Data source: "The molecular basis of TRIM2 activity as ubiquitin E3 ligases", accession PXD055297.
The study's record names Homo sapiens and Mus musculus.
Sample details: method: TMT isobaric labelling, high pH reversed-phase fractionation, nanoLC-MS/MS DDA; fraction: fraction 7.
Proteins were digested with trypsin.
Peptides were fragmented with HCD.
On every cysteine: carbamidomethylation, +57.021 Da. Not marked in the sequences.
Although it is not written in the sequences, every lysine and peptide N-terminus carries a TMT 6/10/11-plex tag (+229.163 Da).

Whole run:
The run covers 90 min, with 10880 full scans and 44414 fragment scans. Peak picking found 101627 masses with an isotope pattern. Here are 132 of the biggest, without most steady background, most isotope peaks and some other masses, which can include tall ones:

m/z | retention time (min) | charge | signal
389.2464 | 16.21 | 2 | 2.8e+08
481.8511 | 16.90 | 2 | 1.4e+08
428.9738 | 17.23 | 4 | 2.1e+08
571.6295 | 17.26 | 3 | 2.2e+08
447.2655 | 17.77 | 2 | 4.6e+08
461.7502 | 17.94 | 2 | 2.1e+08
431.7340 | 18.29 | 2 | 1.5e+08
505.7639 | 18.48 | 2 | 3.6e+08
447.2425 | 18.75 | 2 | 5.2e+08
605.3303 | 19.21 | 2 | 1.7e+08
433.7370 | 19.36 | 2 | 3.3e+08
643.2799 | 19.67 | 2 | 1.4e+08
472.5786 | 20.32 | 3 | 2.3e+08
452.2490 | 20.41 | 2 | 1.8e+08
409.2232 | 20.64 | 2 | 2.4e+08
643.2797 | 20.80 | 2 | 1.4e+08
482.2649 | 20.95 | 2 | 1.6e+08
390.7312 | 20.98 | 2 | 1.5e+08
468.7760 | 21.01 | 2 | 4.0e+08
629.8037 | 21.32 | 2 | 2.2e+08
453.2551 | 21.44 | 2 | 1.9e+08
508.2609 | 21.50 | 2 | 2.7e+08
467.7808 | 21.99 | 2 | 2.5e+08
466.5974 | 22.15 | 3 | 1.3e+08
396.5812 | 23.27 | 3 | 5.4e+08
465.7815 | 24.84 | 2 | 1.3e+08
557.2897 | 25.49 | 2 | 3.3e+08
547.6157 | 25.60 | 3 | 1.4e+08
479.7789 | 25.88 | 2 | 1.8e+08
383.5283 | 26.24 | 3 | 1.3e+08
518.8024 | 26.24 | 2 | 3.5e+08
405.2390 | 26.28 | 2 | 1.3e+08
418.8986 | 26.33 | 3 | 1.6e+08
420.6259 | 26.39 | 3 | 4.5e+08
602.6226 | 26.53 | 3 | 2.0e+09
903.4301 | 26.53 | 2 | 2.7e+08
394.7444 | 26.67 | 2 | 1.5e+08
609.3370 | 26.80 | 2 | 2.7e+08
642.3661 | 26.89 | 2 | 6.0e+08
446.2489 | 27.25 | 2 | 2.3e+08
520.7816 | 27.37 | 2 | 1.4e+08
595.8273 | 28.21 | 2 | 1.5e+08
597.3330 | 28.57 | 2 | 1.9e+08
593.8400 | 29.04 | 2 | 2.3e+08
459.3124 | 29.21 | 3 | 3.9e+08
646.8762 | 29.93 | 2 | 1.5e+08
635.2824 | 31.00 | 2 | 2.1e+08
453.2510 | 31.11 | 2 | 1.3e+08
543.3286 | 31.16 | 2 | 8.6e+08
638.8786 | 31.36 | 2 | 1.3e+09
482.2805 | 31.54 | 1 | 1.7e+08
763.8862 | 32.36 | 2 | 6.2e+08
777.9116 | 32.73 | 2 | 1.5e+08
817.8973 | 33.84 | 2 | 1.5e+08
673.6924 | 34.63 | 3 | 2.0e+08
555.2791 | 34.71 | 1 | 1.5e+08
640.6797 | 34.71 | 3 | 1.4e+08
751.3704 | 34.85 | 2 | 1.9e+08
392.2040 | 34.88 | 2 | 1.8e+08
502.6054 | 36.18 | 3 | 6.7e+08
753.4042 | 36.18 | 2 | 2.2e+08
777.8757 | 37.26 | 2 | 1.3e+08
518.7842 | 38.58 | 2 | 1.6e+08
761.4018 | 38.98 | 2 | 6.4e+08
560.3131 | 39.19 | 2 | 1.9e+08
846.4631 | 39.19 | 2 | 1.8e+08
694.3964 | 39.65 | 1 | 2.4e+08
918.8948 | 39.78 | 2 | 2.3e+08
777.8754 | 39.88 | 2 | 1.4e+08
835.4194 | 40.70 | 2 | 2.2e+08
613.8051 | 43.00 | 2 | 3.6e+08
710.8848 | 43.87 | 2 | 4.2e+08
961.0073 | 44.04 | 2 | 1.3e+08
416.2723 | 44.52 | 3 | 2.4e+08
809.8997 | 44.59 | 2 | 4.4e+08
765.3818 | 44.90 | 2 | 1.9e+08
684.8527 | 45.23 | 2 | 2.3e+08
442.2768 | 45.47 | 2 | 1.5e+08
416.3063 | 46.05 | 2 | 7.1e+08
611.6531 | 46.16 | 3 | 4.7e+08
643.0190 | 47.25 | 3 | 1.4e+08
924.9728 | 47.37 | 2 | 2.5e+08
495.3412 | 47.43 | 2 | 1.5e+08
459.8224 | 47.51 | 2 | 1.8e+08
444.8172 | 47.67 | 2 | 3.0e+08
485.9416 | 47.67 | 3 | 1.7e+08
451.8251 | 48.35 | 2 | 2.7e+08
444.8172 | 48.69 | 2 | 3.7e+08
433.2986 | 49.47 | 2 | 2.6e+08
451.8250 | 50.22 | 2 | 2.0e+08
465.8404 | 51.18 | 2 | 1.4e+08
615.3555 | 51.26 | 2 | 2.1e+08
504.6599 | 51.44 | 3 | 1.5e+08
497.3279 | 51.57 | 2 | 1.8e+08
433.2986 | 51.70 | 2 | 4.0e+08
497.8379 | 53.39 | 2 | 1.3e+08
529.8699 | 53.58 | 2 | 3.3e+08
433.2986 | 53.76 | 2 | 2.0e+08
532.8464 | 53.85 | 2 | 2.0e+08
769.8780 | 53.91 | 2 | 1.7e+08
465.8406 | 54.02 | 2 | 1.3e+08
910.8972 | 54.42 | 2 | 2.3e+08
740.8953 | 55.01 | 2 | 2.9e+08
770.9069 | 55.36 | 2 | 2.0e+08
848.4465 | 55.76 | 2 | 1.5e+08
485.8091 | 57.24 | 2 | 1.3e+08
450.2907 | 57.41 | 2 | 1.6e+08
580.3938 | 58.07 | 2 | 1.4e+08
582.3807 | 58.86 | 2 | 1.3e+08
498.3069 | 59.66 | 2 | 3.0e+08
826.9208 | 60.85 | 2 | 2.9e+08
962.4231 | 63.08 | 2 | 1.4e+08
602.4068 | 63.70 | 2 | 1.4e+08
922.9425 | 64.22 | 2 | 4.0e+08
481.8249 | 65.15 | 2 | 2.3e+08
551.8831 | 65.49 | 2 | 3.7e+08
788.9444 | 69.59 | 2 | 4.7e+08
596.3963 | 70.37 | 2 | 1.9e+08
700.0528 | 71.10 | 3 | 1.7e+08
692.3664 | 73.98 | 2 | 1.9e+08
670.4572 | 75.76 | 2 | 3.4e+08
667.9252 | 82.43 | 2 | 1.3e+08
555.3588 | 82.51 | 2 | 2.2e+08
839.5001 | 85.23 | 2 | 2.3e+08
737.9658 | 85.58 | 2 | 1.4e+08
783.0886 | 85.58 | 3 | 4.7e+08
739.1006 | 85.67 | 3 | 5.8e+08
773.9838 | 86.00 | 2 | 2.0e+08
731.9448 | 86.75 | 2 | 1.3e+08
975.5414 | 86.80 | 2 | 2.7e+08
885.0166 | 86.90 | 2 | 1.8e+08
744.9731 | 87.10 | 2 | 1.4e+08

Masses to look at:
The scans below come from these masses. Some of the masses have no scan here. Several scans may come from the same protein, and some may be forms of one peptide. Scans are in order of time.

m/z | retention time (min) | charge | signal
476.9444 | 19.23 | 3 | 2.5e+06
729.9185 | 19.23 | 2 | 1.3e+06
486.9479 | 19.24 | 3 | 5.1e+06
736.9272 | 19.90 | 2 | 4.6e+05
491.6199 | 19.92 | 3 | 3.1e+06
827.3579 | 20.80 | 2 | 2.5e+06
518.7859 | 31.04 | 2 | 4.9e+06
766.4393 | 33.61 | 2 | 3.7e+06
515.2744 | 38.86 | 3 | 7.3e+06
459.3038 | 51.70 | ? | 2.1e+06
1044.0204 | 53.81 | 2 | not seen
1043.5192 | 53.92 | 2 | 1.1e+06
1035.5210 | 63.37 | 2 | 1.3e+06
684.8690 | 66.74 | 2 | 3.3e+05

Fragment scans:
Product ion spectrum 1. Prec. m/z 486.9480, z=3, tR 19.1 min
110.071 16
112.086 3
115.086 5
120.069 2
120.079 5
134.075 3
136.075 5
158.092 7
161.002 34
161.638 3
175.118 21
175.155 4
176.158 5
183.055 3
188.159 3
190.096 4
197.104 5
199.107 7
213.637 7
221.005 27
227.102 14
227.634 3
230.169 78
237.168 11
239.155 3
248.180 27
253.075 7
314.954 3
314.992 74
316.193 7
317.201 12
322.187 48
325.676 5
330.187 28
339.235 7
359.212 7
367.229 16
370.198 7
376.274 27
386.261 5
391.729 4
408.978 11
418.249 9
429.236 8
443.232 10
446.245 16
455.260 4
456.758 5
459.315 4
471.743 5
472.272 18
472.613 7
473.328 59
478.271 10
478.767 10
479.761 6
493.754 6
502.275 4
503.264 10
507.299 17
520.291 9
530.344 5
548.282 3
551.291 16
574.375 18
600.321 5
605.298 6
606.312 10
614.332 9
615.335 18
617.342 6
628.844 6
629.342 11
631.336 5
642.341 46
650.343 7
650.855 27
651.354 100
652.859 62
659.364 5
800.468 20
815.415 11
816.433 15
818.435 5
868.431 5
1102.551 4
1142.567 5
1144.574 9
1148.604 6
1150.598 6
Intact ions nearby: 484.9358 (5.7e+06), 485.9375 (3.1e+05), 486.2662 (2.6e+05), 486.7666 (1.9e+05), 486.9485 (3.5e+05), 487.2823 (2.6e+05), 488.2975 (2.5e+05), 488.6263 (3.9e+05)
Assigned peaks:
376.27,y1
473.33,y2
237.17,y2 2+
574.38,y3
800.47,y5
507.30,y7 2+
317.20,b1
446.25,b2
503.26,b3
659.36,b4
330.19,b4 2+
443.23,b6 2+
493.75,b7 2+
391.73,y5-H2O 2+
642.34,b4-NH3
370.20,b5-NH3 2+
868.43,b6-NH3
418.25,a2
112.09,imm R-NH3
230.17,intact tag
Putative peptide: SEGRPETPK
Reliability: confident

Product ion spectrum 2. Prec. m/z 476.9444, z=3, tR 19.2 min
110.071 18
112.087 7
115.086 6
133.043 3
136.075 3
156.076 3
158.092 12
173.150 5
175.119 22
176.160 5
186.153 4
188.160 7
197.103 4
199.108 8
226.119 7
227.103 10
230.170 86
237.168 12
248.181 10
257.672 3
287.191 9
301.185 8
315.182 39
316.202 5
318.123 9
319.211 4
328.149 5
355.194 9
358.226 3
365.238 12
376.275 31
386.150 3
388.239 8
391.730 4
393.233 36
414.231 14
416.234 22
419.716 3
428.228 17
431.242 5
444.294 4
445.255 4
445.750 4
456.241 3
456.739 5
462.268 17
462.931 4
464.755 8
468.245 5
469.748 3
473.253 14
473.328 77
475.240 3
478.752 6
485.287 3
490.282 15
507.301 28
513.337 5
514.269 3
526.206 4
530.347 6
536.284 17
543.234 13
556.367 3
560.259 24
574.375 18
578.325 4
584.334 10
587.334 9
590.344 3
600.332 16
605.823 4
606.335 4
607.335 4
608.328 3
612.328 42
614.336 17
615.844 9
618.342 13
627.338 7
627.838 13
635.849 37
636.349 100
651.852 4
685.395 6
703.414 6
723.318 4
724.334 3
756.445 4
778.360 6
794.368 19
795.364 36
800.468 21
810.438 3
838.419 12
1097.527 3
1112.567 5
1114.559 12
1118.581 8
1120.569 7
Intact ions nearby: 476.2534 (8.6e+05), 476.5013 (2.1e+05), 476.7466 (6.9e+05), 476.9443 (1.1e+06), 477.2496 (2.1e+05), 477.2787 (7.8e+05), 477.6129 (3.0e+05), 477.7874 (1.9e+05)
Assigned peaks:
376.28,y1
473.33,y2
237.17,y2 2+
574.38,y3
703.41,y4
800.47,y5
507.30,y7 2+
287.19,b1
416.23,b2
473.25,b3
315.18,b4 2+
428.23,b6 2+
478.75,b7 2+
556.37,y3-H2O
391.73,y5-H2O 2+
612.33,b4-NH3
355.19,b5-NH3 2+
838.42,b6-NH3
419.72,b6-NH3 2+
469.75,b7-H2O 2+
388.24,a2
445.26,a3
328.15,internal PET
112.09,imm R-NH3
230.17,intact tag
Putative peptide: GEGRPETPK
Reliability: confident

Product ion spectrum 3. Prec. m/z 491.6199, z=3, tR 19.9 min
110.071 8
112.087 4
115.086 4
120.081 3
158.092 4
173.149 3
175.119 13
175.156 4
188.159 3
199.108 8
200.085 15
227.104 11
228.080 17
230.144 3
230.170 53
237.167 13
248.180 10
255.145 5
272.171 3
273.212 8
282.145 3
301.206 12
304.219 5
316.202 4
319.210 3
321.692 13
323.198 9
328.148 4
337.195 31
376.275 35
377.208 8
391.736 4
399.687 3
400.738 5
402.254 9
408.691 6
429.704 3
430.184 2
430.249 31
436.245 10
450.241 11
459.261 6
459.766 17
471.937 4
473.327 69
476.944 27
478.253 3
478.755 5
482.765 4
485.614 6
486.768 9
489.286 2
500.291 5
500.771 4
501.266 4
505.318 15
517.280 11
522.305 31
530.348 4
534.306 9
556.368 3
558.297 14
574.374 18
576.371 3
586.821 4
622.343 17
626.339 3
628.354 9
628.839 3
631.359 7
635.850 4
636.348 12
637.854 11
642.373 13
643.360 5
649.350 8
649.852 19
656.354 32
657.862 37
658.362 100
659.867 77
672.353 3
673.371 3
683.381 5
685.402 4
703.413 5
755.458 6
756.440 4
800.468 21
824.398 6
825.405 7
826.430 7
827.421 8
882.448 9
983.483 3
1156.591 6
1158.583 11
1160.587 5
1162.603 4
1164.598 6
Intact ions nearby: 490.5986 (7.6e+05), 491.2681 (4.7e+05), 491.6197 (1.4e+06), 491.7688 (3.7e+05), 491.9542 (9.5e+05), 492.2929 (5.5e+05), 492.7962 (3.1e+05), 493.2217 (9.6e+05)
Assigned peaks:
376.28,y1
473.33,y2
237.17,y2 2+
574.37,y3
703.41,y4
800.47,y5
400.74,y5 2+
522.31,y7 2+
586.82,y8 2+
301.21,b1
430.25,b2
517.28,b3
337.20,b4 2+
450.24,b6 2+
556.37,y3-H2O
685.40,y4-H2O
391.74,y5-H2O 2+
656.35,b4-NH3
377.21,b5-NH3 2+
882.45,b6-NH3
273.21,a1
402.25,a2
489.29,a3
485.61,precursor-H2O 3+
328.15,internal PET
112.09,imm R-NH3
230.17,intact tag
Putative peptide: AESRPETPK
Reliability: confident

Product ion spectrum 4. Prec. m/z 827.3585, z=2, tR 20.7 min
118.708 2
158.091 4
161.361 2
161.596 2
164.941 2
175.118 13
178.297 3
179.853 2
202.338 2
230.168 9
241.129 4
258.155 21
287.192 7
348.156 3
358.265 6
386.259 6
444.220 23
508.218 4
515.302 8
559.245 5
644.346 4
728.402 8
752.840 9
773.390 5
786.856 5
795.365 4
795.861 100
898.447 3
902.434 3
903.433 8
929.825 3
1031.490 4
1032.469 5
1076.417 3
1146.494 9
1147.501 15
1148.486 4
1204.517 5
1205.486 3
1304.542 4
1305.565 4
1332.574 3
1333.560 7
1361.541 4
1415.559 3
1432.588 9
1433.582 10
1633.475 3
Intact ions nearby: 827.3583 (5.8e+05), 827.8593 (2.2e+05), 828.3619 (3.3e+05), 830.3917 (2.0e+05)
Assigned peaks:
175.12,y1
508.22,y4
287.19,b1
386.26,b2
515.30,b3
644.35,b4
773.39,b5
902.43,b6
1031.49,b7
1146.49,b8
1332.57,b10
158.09,y1-NH3
258.16,y2-CH4SO
444.22,y4-CH4SO
559.25,y5-CH4SO
358.27,a2
795.37,precursor-CH4SO 2+
230.17,intact tag
Putative peptide: GVEEEEEDGEM[Oxidation]R
Reliability: confident

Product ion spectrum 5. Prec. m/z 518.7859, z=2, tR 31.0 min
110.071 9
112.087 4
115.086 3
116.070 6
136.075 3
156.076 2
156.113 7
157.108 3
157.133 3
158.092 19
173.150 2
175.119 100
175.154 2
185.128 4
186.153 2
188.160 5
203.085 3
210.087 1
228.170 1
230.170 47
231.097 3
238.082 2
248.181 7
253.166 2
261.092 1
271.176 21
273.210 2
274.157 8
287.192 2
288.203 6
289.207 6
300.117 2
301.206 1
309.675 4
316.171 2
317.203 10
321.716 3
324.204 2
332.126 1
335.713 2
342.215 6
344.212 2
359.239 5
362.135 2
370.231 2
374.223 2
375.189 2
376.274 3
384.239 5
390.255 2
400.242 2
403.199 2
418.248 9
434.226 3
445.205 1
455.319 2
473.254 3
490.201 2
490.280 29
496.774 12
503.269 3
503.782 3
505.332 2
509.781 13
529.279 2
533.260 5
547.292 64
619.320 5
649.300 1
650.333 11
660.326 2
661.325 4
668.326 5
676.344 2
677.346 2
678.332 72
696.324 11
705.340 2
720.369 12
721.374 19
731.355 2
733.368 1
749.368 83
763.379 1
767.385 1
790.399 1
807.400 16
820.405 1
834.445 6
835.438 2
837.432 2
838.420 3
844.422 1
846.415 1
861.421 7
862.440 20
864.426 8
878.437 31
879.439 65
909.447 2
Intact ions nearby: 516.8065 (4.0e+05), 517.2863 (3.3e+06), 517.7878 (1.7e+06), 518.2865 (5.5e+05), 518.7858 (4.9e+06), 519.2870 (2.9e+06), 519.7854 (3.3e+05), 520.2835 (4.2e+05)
Assigned peaks:
175.12,y1
288.20,y2
359.24,y3
490.28,y4
619.32,y5
720.37,y6
317.20,b1
418.25,b2
547.29,b3
678.33,b4
749.37,b5
157.11,y1-H2O
158.09,y1-NH3
271.18,y2-NH3
342.22,y3-NH3
473.25,y4-NH3
400.24,b2-H2O
529.28,b3-H2O
660.33,b4-H2O
731.36,b5-H2O
289.21,a1
390.26,a2
650.33,a4
721.37,a5
509.78,precursor-H2O 2+
157.13,internal AL-CO
185.13,internal AL
203.09,internal MA
231.10,internal TE
261.09,internal EM
316.17,internal MAL
332.13,internal EMA
362.14,internal TEM
112.09,imm R-NH3
230.17,intact tag
Putative peptide: STEMALR
Reliability: confident

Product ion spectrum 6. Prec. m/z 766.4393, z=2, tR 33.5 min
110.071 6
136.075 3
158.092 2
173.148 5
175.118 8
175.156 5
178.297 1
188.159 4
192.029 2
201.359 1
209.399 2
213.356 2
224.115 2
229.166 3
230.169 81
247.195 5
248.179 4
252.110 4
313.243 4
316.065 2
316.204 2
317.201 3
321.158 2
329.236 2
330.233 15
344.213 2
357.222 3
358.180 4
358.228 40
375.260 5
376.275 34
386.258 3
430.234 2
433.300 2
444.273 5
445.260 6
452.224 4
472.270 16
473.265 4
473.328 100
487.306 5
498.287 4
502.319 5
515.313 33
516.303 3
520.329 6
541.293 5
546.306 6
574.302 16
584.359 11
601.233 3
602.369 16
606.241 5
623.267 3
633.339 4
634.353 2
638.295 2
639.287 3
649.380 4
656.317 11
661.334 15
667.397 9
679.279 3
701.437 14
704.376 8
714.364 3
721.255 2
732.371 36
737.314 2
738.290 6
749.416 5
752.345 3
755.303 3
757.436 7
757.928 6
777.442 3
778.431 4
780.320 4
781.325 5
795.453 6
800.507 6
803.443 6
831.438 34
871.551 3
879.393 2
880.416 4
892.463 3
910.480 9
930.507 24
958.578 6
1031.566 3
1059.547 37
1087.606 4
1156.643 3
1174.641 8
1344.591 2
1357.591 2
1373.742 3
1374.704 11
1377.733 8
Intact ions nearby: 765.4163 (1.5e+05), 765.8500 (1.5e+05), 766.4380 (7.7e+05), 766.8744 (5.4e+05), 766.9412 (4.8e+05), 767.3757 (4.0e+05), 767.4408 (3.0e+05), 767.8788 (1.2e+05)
Assigned peaks:
376.28,y1
473.33,y2
602.37,y3
701.44,y4
800.51,y5
871.55,y6
958.58,y7
1174.64,y9
358.23,b1
445.26,b2
574.30,b3
661.33,b4
732.37,b5
831.44,b6
930.51,b7
1059.55,b8
584.36,y3-H2O
1156.64,y9-H2O
714.36,b5-H2O
330.23,a1
546.31,a3
633.34,a4
704.38,a5
803.44,a6
757.44,precursor-H2O 2+
757.93,precursor-NH3 2+
230.17,intact tag
Putative peptide: QSESAVVEPK
Reliability: confident

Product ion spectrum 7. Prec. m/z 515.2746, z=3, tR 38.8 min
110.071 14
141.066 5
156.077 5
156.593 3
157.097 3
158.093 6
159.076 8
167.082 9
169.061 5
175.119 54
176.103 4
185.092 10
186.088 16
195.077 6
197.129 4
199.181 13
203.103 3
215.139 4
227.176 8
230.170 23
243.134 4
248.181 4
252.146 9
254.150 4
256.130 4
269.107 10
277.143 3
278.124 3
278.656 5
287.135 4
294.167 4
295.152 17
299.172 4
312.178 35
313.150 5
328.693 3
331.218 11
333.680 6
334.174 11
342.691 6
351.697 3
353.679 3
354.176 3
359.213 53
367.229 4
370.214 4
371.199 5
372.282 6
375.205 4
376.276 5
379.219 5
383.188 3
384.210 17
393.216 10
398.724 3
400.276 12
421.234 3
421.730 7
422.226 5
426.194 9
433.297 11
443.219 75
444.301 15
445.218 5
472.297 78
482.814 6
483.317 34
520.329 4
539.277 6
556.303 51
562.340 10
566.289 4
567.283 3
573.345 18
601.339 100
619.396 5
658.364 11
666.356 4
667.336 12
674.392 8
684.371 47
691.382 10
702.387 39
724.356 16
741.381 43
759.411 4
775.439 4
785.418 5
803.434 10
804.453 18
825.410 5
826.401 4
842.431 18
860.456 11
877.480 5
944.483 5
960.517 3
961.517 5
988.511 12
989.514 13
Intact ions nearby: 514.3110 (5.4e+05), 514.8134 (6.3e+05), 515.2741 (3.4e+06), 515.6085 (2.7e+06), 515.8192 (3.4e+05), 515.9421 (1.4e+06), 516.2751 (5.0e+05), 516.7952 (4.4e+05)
Assigned peaks:
175.12,y1
312.18,y2
156.59,y2 2+
443.22,y3
556.30,y4
278.66,y4 2+
741.38,y6
371.20,y6 2+
842.43,y7
359.21,b1
472.30,b2
601.34,b3
702.39,b4
803.43,b5
860.46,b6
988.51,b7
158.09,y1-NH3
294.17,y2-H2O
295.15,y2-NH3
426.19,y3-NH3
539.28,y4-NH3
667.34,y5-NH3
334.17,y5-NH3 2+
724.36,y6-NH3
825.41,y7-NH3
785.42,b5-H2O
331.22,a1
444.30,a2
573.35,a3
674.39,a4
775.44,a5
960.52,a7
141.07,internal TG-H2O
159.08,internal TG
185.09,internal TT-H2O
186.09,internal GQ
203.10,internal TT
215.14,internal LE-CO
243.13,internal LE
269.11,internal MH
287.14,internal TGQ
299.17,internal GQI
110.07,imm H
230.17,intact tag
989.51,b7 13C
Putative peptide: ELETTGQIMHR
Reliability: possible
Runners-up: EIETTGQIMHR - possible
Mass alone cannot separate the I and L versions.

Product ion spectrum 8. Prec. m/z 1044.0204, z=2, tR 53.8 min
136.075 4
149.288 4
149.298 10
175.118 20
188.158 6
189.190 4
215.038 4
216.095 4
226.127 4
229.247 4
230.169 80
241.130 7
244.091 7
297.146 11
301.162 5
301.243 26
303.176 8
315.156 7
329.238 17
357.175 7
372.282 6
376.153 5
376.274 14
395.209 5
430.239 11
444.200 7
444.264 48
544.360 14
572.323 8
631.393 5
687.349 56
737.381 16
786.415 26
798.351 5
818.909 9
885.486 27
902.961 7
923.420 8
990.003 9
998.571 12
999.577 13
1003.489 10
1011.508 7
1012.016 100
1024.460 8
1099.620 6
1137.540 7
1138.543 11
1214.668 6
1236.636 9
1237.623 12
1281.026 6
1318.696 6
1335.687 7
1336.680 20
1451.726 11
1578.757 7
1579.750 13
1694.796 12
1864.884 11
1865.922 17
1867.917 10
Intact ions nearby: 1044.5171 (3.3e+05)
Assigned peaks:
175.12,y1
329.24,b1
444.26,b2
572.32,b3
687.35,b4
786.42,b5
885.49,b6
998.57,b7
1099.62,b8
430.24,y4-CH4SO
923.42,y8-CH4SO
1335.69,y12-CH4SO
301.24,a1
136.08,imm Y
230.17,intact tag
999.58,b7 13C
1336.68,y12-CH4SO 13C
Putative peptide: VDQDVVITNSYETAM[Oxidation]R selected as M+1
Reliability: confident

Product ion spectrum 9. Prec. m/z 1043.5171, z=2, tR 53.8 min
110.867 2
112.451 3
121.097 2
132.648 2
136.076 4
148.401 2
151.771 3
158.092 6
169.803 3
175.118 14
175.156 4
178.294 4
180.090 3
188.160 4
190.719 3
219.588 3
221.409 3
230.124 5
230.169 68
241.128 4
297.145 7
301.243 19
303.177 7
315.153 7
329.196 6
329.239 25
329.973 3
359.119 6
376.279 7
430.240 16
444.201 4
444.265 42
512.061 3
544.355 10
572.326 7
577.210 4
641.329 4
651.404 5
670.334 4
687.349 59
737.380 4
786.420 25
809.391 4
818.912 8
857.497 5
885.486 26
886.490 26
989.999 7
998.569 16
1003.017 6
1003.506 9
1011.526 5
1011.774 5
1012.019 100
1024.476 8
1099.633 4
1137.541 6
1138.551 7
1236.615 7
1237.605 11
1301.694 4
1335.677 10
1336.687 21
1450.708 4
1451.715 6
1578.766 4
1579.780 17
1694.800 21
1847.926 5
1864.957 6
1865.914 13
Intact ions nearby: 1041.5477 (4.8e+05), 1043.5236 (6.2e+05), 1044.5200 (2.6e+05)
Assigned peaks:
175.12,y1
329.24,b1
444.27,b2
572.33,b3
687.35,b4
786.42,b5
885.49,b6
998.57,b7
1099.63,b8
158.09,y1-NH3
430.24,y4-CH4SO
1236.62,y11-CH4SO
1450.71,y13-CH4SO
1578.77,y14-CH4SO
1847.93,b15-CH4SO
301.24,a1
857.50,a6
359.12,internal DQD
136.08,imm Y
230.17,intact tag
886.49,b6 13C
1451.72,y13-CH4SO 13C
Putative peptide: VDQDVVITNSYETAM[Oxidation]R
Reliability: confident

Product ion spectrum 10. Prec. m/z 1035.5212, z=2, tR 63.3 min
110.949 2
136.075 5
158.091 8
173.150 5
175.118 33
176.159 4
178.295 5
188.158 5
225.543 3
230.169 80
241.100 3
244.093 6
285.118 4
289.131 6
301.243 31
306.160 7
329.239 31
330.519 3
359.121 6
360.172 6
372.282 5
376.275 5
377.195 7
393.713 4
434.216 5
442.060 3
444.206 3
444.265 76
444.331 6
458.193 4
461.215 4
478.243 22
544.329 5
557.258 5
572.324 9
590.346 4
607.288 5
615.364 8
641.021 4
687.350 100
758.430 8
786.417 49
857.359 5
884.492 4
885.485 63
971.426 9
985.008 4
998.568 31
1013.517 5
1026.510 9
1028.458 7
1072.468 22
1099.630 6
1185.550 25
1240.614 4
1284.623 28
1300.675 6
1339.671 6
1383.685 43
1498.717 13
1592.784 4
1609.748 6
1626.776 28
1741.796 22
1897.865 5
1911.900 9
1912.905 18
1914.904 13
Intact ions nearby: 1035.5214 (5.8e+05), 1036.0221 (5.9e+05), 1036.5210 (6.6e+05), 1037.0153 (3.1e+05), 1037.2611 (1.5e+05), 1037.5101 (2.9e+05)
Compared with scan 9, the neutral mass is about 15.99 Da lighter. Recurring here: that scan's b1, b2, b3, b4, b5, b6, b7 and y1.
Assigned peaks:
175.12,y1
306.16,y2
377.20,y3
478.24,y4
607.29,y5
971.43,y8
1072.47,y9
1185.55,y10
1284.62,y11
1383.69,y12
1498.72,y13
1626.78,y14
1741.80,y15
329.24,b1
444.27,b2
572.32,b3
687.35,b4
786.42,b5
885.49,b6
998.57,b7
1592.78,b12
158.09,y1-NH3
289.13,y2-NH3
360.17,y3-NH3
461.22,y4-NH3
1609.75,y14-NH3
301.24,a1
544.33,a3
1026.51,precursor-H2O 2+
244.09,internal DQ
359.12,internal DQD
136.08,imm Y
230.17,intact tag
Putative peptide: VDQDVVITNSYETAMR
Reliability: confident

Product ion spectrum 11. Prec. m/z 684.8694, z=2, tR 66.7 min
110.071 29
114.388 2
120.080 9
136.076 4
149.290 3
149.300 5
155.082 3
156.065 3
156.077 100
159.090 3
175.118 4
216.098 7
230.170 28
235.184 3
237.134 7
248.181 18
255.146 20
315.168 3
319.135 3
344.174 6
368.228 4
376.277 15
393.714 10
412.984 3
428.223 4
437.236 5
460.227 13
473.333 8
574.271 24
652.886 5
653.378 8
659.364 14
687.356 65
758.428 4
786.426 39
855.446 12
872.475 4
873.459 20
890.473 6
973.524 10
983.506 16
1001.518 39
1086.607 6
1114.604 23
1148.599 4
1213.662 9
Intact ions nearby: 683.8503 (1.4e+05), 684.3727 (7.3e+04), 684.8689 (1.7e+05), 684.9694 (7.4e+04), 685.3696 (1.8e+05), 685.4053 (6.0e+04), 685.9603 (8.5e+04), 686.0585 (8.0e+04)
Assigned peaks:
156.08,y1
255.15,y2
368.23,y3
460.23,b2
574.27,b3
687.36,b4
786.43,b5
873.46,b6
1001.52,b7
1114.60,b8
1213.66,b9
237.13,y2-H2O
855.45,b6-H2O
983.51,b7-H2O
659.36,a4
758.43,a5
973.52,a7
1086.61,a8
216.10,internal SQ
315.17,internal VSQ
110.07,imm H
230.17,intact tag
Putative peptide: DDNLVSQLVH
Reliability: confident

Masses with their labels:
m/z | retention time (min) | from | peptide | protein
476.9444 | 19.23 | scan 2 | GEGRPETPK | Nipbl
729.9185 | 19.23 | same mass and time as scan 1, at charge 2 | SEGRPETPK | Nipbl
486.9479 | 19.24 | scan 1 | SEGRPETPK | Nipbl
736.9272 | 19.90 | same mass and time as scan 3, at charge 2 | AESRPETPK | Nipbl
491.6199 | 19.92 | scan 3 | AESRPETPK | Nipbl
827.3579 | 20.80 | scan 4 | GVEEEEEDGEM[Oxidation]R | Snrpf
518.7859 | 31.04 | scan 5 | STEMALR | Nipbl
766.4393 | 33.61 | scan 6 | QSESAVVEPK | Nipbl
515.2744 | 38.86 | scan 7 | ELETTGQIMHR (I or L uncertain) | Nipbl
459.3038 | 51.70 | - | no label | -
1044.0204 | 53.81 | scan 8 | VDQDVVITNSYETAM[Oxidation]R selected as M+1 | Nipbl
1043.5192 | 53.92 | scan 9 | VDQDVVITNSYETAM[Oxidation]R | Nipbl
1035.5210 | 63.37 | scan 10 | VDQDVVITNSYETAMR | Nipbl
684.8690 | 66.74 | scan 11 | DDNLVSQLVH | Nipbl

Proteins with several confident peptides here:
- Scans 1, 2, 3, 5, 6, 7, 8, 9, 10 and 11: 8 peptides of Nipped-B-like protein (Nipbl, Q6KCD5). These scans cover residues 58-67, 663-672, 707-715, 718-726, 751-759, 1515-1530, 1594-1600 and 1703-1713 of its 2798 residues.